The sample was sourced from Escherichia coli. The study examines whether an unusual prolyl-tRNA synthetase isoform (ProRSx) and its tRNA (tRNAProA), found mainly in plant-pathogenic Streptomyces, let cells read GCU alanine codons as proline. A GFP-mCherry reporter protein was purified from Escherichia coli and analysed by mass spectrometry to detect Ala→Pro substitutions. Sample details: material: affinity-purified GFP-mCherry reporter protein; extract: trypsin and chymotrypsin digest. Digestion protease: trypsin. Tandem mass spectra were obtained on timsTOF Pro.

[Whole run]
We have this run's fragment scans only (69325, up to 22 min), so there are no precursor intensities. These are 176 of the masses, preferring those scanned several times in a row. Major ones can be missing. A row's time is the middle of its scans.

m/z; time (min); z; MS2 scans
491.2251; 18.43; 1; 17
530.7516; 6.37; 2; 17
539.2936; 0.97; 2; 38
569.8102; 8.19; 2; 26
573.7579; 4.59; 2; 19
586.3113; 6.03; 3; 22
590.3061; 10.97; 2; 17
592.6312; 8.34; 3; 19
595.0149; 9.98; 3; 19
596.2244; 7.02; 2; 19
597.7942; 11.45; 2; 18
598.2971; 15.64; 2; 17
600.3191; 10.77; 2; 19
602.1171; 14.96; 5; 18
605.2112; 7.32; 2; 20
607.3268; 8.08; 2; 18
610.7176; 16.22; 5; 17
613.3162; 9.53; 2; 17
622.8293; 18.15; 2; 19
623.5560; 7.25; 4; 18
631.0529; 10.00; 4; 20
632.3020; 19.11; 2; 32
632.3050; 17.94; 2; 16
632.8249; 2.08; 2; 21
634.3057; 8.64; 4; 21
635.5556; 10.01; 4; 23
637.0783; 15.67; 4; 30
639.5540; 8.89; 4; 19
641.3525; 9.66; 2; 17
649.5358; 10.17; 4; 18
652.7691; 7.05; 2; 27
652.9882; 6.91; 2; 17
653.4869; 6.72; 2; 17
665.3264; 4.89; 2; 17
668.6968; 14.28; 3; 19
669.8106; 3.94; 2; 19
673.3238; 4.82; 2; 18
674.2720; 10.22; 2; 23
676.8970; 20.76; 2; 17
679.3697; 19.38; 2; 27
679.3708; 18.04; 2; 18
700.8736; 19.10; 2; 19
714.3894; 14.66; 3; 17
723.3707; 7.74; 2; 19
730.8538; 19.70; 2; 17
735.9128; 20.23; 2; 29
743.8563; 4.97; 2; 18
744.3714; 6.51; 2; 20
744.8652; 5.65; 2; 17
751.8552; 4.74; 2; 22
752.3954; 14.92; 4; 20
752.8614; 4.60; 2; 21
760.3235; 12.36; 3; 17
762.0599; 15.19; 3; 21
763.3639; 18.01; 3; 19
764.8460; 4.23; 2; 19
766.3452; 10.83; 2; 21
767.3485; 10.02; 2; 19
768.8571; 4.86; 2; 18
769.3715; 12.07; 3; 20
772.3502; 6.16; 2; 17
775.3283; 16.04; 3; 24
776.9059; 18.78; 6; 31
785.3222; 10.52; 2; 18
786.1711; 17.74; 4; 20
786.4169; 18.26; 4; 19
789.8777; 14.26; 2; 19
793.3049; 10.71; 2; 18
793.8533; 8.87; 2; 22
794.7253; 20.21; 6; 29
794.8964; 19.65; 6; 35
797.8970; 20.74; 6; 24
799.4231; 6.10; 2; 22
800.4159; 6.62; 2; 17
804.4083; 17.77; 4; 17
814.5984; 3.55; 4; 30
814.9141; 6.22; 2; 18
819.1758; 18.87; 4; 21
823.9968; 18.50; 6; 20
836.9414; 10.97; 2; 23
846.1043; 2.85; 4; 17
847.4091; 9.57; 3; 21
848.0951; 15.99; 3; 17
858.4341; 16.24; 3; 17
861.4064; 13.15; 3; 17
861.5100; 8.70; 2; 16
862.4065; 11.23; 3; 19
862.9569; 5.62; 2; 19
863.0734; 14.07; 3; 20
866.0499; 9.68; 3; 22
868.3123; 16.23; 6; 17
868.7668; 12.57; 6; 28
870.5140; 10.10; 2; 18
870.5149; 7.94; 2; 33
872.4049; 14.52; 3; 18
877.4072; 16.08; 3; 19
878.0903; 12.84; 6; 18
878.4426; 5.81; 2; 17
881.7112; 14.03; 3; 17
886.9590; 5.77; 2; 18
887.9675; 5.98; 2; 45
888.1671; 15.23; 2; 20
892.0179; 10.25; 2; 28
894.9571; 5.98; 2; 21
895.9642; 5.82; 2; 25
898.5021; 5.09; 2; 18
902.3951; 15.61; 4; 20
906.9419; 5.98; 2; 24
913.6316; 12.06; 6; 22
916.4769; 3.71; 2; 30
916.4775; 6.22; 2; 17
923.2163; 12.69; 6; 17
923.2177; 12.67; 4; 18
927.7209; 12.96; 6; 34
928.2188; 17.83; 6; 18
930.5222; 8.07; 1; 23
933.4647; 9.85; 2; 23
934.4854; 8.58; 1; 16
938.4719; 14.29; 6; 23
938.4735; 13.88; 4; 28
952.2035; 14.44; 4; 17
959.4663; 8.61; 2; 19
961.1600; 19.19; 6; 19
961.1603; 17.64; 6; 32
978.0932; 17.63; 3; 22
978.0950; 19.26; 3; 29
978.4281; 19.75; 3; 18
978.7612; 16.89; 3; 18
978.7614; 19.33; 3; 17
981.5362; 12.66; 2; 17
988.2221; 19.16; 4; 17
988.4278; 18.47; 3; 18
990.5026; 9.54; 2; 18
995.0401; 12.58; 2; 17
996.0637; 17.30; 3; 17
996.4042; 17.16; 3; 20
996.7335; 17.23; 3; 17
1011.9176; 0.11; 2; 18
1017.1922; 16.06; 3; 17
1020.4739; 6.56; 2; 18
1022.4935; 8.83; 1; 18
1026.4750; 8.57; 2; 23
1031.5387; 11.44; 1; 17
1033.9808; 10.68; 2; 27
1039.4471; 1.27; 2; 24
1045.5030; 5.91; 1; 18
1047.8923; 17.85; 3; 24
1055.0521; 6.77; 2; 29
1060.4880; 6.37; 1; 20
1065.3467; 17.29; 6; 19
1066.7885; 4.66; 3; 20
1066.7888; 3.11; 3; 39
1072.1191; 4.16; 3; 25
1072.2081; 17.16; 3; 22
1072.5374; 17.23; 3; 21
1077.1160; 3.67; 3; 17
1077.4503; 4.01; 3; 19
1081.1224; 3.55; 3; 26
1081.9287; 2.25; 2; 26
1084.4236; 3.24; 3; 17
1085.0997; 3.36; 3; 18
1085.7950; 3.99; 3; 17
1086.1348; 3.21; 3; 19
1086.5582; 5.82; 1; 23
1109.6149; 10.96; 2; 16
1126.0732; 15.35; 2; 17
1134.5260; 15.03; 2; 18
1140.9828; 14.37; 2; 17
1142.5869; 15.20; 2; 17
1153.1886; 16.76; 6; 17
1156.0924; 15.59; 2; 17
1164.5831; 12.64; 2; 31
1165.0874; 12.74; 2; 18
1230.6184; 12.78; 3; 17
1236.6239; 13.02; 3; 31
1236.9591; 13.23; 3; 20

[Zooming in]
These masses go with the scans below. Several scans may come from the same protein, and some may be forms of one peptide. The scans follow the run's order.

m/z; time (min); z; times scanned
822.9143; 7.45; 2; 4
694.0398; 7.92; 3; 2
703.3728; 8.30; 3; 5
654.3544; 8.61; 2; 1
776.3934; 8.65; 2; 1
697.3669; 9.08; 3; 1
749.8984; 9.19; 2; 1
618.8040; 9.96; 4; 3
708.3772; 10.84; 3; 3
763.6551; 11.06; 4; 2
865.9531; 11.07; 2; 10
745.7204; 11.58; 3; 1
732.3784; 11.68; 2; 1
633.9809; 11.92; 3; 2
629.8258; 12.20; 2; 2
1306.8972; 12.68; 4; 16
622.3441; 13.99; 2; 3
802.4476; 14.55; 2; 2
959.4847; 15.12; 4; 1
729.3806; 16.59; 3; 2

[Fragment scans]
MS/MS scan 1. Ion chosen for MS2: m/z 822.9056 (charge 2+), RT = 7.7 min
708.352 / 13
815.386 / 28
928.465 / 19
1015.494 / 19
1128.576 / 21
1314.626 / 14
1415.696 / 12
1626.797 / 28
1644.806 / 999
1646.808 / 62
Proposed peptide: TQTGELSIHC(+57.02)TELR
Match confidence: 0.90
From: Lysine--tRNA ligase, heat inducible (lysU, P0A8N6)
Peak labels: 708.352 [y12(2+)], 815.386 [y6], 928.465 [y7], 1015.494 [y8], 1128.576 [y9], 1314.626 [y11], 1415.696 [y12], 1644.806 [precursor]

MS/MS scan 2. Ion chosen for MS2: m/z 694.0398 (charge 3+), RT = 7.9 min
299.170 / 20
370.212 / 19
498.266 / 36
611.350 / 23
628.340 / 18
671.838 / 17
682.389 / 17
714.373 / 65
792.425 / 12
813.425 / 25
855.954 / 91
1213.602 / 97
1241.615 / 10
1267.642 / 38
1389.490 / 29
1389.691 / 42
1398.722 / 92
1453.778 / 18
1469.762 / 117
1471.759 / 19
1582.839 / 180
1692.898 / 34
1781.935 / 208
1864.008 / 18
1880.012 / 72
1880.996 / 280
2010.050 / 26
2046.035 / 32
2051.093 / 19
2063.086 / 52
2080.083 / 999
Proposed peptide: AQVAQIAGKPSSEVSMIHAR
Match confidence: 0.99
From: Osmotically-inducible putative lipoprotein OsmE (osmE, P0ADB2)
Peak labels: 299.170 [b3], 370.212 [b4], 498.266 [b5], 611.350 [b6], 682.389 [b7], 714.373 [y6], 813.425 [y7], 855.954 [y16(2+)], 1213.602 [y11], 1267.642 [b13], 1398.722 [y13], 1453.778 [b15], 1469.762 [y14], 1582.839 [y15], 1692.898 [y16-H2O], 1781.935 [y17], 1864.008 [y18-NH3], 1880.996 [y18]

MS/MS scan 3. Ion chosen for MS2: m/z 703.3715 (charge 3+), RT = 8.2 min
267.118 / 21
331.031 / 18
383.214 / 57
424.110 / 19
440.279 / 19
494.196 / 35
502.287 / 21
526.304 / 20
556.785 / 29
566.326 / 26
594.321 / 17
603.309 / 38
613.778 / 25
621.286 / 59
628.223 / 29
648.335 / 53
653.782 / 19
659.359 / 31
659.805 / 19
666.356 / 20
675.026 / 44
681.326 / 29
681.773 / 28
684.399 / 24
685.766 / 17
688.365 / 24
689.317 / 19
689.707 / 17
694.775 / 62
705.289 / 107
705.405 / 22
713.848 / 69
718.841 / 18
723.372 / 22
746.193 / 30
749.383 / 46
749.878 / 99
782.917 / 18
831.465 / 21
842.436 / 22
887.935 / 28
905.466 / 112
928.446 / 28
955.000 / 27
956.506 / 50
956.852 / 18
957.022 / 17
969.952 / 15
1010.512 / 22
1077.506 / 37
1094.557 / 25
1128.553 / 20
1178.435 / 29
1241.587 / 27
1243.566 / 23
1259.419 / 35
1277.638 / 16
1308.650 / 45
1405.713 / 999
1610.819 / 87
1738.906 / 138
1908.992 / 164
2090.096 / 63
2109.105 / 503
Proposed peptide: AQVAQIAGKPSS(+27.99)EVSMIHAR
Match confidence: 0.25
Other possibilities: AQVAQIAGKPS(+27.99)SEVSMIHAR (prob. 0.15); none of these (prob. 0.60)
The doubt is over which residue is modified.
From: Osmotically-inducible putative lipoprotein OsmE (osmE, P0ADB2), if the peptide is right
Peak labels (first sequence): 383.214 [y3], 526.304 [b11(2+)], 594.321 [b6-NH3], 648.335 [b13(2+)], 713.848 [y13(2+)], 749.383 [y14(2+)], 905.466 [y17(2+)], 955.000 [y18(2+)], 1010.512 [y19-NH3(2+)], 1241.587 [y11], 1277.638 [b13-H2O], 1610.819 [y15], 1738.906 [y16], 1908.992 [y18]

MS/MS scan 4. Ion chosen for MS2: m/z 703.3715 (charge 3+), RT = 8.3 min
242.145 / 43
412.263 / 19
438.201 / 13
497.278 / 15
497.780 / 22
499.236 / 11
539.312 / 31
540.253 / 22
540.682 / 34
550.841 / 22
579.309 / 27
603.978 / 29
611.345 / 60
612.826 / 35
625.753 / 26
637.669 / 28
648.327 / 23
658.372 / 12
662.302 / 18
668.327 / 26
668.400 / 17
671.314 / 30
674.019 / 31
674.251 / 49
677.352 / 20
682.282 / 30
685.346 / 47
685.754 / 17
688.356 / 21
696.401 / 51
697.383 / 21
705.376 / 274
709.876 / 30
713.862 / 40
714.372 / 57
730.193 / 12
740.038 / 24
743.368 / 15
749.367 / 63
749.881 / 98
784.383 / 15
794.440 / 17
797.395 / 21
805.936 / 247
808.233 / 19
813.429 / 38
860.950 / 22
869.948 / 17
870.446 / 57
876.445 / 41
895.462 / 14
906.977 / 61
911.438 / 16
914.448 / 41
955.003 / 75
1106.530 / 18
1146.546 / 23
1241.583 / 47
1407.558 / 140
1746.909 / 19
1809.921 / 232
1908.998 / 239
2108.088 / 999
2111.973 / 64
Proposed peptide: AQVAQIAGKPS(+27.99)SEVSMIHAR
Match confidence: 0.20
Other possibilities: AQVAQIAGKPSS(+27.99)EVSMIHAR (prob. 0.20); none of these (prob. 0.60)
The doubt is over which residue is modified.
From: Osmotically-inducible putative lipoprotein OsmE (osmE, P0ADB2), if the peptide is right
Peak labels (first sequence): 603.978 [y17(3+)], 611.345 [b6], 648.327 [b13(2+)], 685.346 [y12(2+)], 713.862 [y13(2+)], 714.372 [y6], 749.367 [y14(2+)], 797.395 [y15-NH3(2+)], 813.429 [y7], 860.950 [y16-H2O(2+)], 869.948 [y16(2+)], 955.003 [y18(2+)], 1241.583 [y11], 1809.921 [y17], 1908.998 [y18], 2108.088 [precursor]

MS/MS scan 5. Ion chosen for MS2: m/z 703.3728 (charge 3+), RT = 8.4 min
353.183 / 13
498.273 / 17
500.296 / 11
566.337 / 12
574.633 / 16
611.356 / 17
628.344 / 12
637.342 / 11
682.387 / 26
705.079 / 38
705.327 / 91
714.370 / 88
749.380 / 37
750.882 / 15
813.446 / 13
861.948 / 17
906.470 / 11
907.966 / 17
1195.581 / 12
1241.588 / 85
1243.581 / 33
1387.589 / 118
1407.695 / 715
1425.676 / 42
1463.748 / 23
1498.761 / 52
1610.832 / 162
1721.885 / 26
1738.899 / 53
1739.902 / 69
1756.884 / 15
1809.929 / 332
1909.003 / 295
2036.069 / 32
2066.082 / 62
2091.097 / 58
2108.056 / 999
Proposed peptide: AQVAQIAGKPS(+27.99)SEVSMIHAR
Match confidence: 0.20
Other possibilities: AQVAQIAGKPSS(+27.99)EVSMIHAR (prob. 0.20); none of these (prob. 0.60)
The doubt is over which residue is modified.
From: Osmotically-inducible putative lipoprotein OsmE (osmE, P0ADB2), if the peptide is right
Peak labels (first sequence): 353.183 [b4-NH3], 498.273 [b5], 611.356 [b6], 682.387 [b7], 714.370 [y6], 749.380 [y14(2+)], 813.446 [y7], 1241.588 [y11], 1463.748 [b15-H2O], 1610.832 [y15], 1721.885 [y16-NH3], 1738.899 [y16], 1739.902 [y16 isotope], 1809.929 [y17], 1909.003 [y18]

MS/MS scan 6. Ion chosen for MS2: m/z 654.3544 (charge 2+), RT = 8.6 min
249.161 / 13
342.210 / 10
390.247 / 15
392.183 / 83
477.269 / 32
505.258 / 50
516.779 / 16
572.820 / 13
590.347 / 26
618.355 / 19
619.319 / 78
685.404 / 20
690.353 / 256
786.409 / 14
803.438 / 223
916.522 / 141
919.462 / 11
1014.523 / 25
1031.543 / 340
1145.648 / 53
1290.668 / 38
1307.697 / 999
Proposed peptide: YLDLIANDKSR
Match confidence: 0.99
From: Lysine--tRNA ligase, heat inducible (lysU, P0A8N6)
Peak labels: 249.161 [a2], 390.247 [y3], 392.183 [b3], 477.269 [a4], 505.258 [b4], 572.820 [y10(2+)], 618.355 [b5], 619.319 [y5], 690.353 [y6], 786.409 [b7-NH3], 803.438 [b7], 916.522 [y8], 1014.523 [y9-NH3], 1031.543 [y9], 1307.697 [precursor]

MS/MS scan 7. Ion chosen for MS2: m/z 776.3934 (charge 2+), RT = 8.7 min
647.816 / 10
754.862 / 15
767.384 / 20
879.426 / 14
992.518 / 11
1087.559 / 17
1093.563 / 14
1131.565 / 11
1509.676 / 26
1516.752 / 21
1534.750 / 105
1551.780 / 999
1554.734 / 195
Proposed peptide: TGVSNTLENEFKGR
Match confidence: 0.90
From: Chaperone protein Skp (skp, P0AEU9)
Peak labels: 647.816 [y11(2+)], 767.384 [precursor-H2O(2+)], 879.426 [y7], 992.518 [y8], 1093.563 [y9], 1551.780 [precursor]

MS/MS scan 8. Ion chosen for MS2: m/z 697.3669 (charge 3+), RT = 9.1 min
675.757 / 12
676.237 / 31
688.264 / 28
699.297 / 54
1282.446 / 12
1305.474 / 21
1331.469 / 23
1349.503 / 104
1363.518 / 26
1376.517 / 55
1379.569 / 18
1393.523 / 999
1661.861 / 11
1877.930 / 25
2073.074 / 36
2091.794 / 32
Proposed peptide: VLSEPHHPSGELTDFRIR
Match confidence: 0.60
Other possibilities: none of these (prob. 0.40)
From: Acylphosphatase (yccX, P0AB66), if the peptide is right
Peak labels: 1661.861 [y14], 1877.930 [y16]

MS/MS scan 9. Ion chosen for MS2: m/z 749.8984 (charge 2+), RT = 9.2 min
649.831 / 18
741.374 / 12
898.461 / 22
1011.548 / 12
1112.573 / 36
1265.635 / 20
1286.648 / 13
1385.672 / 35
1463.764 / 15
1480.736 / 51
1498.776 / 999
Proposed peptide: LSGETLEHAVEVSK
Match confidence: 0.90
From: Uncharacterized protein YjaG (yjaG, P32680)
Peak labels: 649.831 [y12(2+)], 741.374 [precursor-NH3(2+)], 898.461 [y8], 1011.548 [y9], 1265.635 [b12], 1385.672 [y13], 1498.776 [precursor]

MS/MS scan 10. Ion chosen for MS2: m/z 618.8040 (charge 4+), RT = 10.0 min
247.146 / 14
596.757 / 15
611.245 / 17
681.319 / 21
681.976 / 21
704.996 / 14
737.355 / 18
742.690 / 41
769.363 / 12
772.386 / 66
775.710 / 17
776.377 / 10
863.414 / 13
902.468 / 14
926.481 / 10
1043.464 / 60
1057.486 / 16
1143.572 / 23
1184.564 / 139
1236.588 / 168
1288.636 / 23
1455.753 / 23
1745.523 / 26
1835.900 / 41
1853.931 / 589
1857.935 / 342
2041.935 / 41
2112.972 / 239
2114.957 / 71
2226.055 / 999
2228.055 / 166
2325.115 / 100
Proposed peptide: FVIAC(+57.02)GSRPYHPTDVDFTHPR
Match confidence: 0.90
From: Soluble pyridine nucleotide transhydrogenase (sthA, Q8X727)
Peak labels: 247.146 [b2], 681.319 [y17(3+)], 704.996 [y18(3+)], 742.690 [y19(3+)], 772.386 [y6], 775.710 [y20(3+)], 1184.564 [y10], 1288.636 [b11], 2041.935 [y17], 2112.972 [y18], 2226.055 [y19], 2325.115 [y20]

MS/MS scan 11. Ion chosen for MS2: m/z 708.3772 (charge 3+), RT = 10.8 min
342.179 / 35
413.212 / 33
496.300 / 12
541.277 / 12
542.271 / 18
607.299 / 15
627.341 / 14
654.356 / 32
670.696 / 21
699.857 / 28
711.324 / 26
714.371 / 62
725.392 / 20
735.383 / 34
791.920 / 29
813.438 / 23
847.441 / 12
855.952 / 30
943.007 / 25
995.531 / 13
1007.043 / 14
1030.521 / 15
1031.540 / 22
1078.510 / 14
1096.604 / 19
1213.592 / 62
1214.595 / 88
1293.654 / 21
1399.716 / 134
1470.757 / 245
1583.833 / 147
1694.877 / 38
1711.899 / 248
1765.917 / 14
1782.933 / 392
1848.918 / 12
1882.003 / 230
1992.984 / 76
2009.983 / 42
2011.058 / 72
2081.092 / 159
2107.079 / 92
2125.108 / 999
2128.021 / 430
Proposed peptide: (+43.01)-AQVAQIAGKPSSEVSMIHAR
Match confidence: 0.35
Other possibilities: none of these (prob. 0.65)
From: Osmotically-inducible putative lipoprotein OsmE (osmE, P0ADB2), if the peptide is right
Peak labels: 342.179 [b3], 413.212 [b4], 496.300 [y4], 541.277 [b5], 607.299 [y11(2+)], 627.341 [y5], 654.356 [b6], 699.857 [y13(2+)], 714.371 [y6], 725.392 [b7], 735.383 [y14(2+)], 791.920 [y15(2+)], 813.438 [y7], 847.441 [y16-NH3(2+)], 855.952 [y16(2+)], 1213.592 [y11], 1214.595 [y11 isotope], 1293.654 [b13-NH3]

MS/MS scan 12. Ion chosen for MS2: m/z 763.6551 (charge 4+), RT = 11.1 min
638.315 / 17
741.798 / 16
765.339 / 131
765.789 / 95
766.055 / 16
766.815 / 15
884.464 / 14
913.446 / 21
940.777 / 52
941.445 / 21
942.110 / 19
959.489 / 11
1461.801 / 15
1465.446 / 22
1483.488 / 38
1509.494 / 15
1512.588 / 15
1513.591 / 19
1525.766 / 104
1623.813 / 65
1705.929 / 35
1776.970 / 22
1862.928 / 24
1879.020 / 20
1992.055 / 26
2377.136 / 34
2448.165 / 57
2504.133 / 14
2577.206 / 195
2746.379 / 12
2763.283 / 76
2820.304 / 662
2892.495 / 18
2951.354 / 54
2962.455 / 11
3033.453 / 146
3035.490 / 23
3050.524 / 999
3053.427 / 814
Proposed peptide: EAQRSELPAILELWLESTTWGHPFIK
Match confidence: 0.60
Other possibilities: none of these (prob. 0.40)
From: Peptidyl-lysine N-acetyltransferase YiaC (yiaC, P37664), if the peptide is right
Peak labels: 884.464 [y7], 1461.801 [y25(2+)], 1879.020 [b16]

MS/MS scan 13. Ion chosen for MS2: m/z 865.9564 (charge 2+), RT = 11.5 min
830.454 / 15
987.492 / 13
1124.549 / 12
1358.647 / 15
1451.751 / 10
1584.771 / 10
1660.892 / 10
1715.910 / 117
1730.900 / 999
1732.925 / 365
Proposed peptide: LLAEC(+57.02)EERDIELIK
Match confidence: 0.60
Other possibilities: none of these (prob. 0.40)
From: Uncharacterized protein YjaG (yjaG, P32680), if the peptide is right
Peak labels: 1358.647 [b11], 1584.771 [b13], 1730.900 [precursor]

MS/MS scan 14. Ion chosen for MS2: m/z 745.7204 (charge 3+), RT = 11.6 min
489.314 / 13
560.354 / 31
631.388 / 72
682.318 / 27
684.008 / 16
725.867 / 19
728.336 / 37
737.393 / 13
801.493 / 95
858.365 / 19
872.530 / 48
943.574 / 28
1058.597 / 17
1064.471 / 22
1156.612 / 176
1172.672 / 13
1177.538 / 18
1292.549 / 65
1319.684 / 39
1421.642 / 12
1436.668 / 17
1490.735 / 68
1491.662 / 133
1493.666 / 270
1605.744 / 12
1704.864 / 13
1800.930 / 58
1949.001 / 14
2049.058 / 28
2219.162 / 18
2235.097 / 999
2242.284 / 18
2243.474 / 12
Proposed peptide: SVTFPKC(+57.02)EDLDAAGIAASVKR
Match confidence: 0.99
From: Protein YebF (yebF, P33219)
Peak labels: 489.314 [y4], 560.354 [y5], 631.388 [y6], 682.318 [b12(2+)], 801.493 [y8], 872.530 [y9], 943.574 [y10], 1058.597 [y11], 1064.471 [b9], 1177.538 [b10], 1491.662 [b14], 1800.930 [y17], 2049.058 [y19]

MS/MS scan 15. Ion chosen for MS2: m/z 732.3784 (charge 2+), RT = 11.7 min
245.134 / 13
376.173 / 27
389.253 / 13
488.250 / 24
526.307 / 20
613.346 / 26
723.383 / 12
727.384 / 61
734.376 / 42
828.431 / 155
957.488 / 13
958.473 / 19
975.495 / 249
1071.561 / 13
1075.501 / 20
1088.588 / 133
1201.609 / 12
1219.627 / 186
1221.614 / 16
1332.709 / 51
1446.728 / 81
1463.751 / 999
Proposed peptide: MIMLFTNSHTIR
Match confidence: 0.99
From: Lysine--tRNA ligase, heat inducible (lysU, P0A8N6)
Peak labels: 245.134 [b2], 376.173 [b3], 389.253 [y3], 488.250 [y8(2+)], 526.307 [y4], 613.346 [y5], 723.383 [precursor-H2O(2+)], 727.384 [y6], 828.431 [y7], 957.488 [y8-H2O], 958.473 [y8-NH3], 975.495 [y8], 1071.561 [y9-NH3], 1075.501 [b9], 1088.588 [y9], 1201.609 [y10-H2O], 1219.627 [y10], 1332.709 [y11], 1463.751 [precursor]

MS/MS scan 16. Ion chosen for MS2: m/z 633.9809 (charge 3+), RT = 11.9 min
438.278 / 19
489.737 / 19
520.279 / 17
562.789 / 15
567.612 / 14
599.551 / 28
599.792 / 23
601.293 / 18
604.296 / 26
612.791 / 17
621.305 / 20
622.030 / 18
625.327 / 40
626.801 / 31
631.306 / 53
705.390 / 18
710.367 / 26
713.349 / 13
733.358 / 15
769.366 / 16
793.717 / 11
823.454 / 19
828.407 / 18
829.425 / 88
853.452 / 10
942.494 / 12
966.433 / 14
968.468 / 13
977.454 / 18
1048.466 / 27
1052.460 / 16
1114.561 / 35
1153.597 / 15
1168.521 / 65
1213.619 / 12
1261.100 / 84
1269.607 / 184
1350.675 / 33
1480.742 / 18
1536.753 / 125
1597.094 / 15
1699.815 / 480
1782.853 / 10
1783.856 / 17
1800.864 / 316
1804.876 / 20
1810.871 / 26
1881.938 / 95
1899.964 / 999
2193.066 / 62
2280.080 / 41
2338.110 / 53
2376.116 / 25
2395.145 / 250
Proposed peptide: VTYGEHVFDFGKPFEK
Match confidence: 0.99
From: Lysine--tRNA ligase, heat inducible (lysU, P0A8N6)
Peak labels: 520.279 [y4], 705.390 [y6], 1048.466 [b9], 1114.561 [y9], 1213.619 [y10], 1350.675 [y11], 1536.753 [y13], 1699.815 [y14], 1782.853 [y15-H2O], 1783.856 [y15-NH3], 1800.864 [y15]

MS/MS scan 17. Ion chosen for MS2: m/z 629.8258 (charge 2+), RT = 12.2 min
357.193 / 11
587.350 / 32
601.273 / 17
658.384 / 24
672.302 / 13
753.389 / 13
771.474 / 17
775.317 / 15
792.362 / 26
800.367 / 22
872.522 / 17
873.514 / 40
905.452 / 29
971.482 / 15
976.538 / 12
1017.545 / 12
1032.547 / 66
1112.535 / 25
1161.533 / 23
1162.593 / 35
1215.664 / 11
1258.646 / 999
Proposed peptide: PEC(+57.02)TLAQLGAAK
Match confidence: 0.99
From: Isocitrate lyase (aceA, P0A9G6)
Peak labels: 587.350 [y6], 601.273 [b5], 658.384 [y7], 672.302 [b6], 771.474 [y8], 800.367 [b7], 872.522 [y9], 1032.547 [y10], 1112.535 [b11], 1258.646 [precursor]

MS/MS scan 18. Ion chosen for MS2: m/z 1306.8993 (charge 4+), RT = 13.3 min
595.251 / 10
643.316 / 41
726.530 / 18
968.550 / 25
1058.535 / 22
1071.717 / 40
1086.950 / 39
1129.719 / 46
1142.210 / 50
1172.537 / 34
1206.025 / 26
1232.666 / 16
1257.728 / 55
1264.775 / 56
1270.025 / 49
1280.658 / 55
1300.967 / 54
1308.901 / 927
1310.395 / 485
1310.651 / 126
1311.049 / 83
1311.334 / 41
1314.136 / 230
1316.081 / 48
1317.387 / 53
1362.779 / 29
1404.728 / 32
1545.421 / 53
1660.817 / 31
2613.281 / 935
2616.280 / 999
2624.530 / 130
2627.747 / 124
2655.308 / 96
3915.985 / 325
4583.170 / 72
Proposed peptide: no confident match

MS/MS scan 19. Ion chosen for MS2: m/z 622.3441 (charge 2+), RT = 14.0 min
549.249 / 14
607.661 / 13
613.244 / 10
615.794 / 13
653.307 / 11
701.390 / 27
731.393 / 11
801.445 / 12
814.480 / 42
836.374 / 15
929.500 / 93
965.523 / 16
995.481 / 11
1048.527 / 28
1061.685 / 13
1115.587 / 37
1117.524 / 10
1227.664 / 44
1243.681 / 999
Proposed peptide: KWDLGDIIGAR
Match confidence: 0.90
From: Lysine--tRNA ligase, heat inducible (lysU, P0A8N6)
Peak labels: 701.390 [y7], 814.480 [y8], 929.500 [y9], 1115.587 [y10], 1243.681 [precursor]

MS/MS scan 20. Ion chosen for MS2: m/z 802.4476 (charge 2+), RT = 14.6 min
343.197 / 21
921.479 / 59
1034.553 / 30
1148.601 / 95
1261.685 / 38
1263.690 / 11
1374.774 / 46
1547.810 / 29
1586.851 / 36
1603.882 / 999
Proposed peptide: TQLINLFEVADGKR
Match confidence: 0.90
From: Probable GTP-binding protein EngB (engB, Q8X8H0)
Peak labels: 343.197 [b3], 921.479 [y8], 1034.553 [y9], 1148.601 [y10], 1261.685 [y11], 1374.774 [y12], 1603.882 [precursor]

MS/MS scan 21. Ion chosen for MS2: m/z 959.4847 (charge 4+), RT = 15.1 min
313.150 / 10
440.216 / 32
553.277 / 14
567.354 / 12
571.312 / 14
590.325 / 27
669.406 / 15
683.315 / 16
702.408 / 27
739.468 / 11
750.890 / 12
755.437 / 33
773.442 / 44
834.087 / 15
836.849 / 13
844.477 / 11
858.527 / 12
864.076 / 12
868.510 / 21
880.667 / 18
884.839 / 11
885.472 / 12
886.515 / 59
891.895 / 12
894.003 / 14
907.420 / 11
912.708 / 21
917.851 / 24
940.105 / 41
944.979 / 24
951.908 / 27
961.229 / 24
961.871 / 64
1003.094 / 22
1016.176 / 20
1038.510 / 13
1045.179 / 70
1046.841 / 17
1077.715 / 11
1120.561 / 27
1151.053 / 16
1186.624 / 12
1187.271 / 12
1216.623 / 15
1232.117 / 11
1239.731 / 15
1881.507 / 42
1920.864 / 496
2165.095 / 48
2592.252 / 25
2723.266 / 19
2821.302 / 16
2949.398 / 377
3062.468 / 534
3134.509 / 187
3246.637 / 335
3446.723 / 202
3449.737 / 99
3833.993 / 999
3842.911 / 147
Proposed peptide: TSSLSILAIAGVEPYQEKPGEEYMNEAQLAHFRR
Match confidence: 0.90
From: RNA polymerase-binding transcription factor DksA (dksA, P0ABS3)
Peak labels: 571.312 [b6-H2O], 702.408 [b7], 755.437 [b8-H2O], 773.442 [b8], 858.527 [a9], 868.510 [b9-H2O], 886.515 [b9], 1038.510 [y17(2+)], 1045.179 [y27(3+)], 1120.561 [y29(3+)], 1187.271 [y31(3+)], 1232.117 [b23(2+)], 2949.398 [y25], 3062.468 [y26], 3246.637 [y28], 3446.723 [y30]

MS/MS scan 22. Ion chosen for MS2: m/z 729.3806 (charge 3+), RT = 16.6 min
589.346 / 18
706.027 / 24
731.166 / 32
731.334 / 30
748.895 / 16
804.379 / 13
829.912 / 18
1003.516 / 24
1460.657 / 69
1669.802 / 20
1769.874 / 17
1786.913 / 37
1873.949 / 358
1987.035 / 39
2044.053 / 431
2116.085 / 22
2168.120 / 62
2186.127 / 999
Proposed peptide: AAGLSQYEHLIDDAIAWGKK
Match confidence: 0.90
From: Transaldolase A (talA, P0A869)
Peak labels: 589.346 [y5], 1003.516 [y9], 1769.874 [y15-NH3], 1786.913 [y15], 1873.949 [y16], 1987.035 [y17], 2044.053 [y18], 2186.127 [precursor]

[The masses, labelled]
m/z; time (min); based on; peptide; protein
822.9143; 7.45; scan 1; TQTGELSIHC(+57.02)TELR; lysU
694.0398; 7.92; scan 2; AQVAQIAGKPSSEVSMIHAR; osmE
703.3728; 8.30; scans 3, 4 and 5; AQVAQIAGKPSS(+27.99)EVSMIHAR (only a guess); osmE, if the peptide is right
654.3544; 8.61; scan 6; YLDLIANDKSR; lysU
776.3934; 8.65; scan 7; TGVSNTLENEFKGR; skp
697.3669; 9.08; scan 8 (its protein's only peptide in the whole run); VLSEPHHPSGELTDFRIR (uncertain); yccX, if the peptide is right (rests on one peptide)
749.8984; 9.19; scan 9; LSGETLEHAVEVSK; yjaG
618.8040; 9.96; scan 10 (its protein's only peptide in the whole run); FVIAC(+57.02)GSRPYHPTDVDFTHPR; sthA (rests on one peptide)
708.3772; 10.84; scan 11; (+43.01)-AQVAQIAGKPSSEVSMIHAR (only a guess); osmE, if the peptide is right
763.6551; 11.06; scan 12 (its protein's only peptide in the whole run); EAQRSELPAILELWLESTTWGHPFIK (uncertain); yiaC, if the peptide is right (rests on one peptide)
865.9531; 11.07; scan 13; LLAEC(+57.02)EERDIELIK (uncertain); yjaG, if the peptide is right
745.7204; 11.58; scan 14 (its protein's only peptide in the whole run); SVTFPKC(+57.02)EDLDAAGIAASVKR; yebF (rests on one peptide)
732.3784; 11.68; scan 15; MIMLFTNSHTIR; lysU
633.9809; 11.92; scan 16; VTYGEHVFDFGKPFEK; lysU
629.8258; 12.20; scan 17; PEC(+57.02)TLAQLGAAK; aceA
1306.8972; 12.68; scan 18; no label; -
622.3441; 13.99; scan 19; KWDLGDIIGAR; lysU
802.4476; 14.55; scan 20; TQLINLFEVADGKR; engB
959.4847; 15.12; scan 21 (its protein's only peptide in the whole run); TSSLSILAIAGVEPYQEKPGEEYMNEAQLAHFRR; dksA (rests on one peptide)
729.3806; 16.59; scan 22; AAGLSQYEHLIDDAIAWGKK; talA

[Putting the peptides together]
- Scans 1, 6, 15, 16 and 19: 5 peptides of Lysine--tRNA ligase, heat inducible (lysU, P0A8N6). These scans cover residues 115-125, 131-144, 171-181, 311-326 and 482-493 of its 505 residues.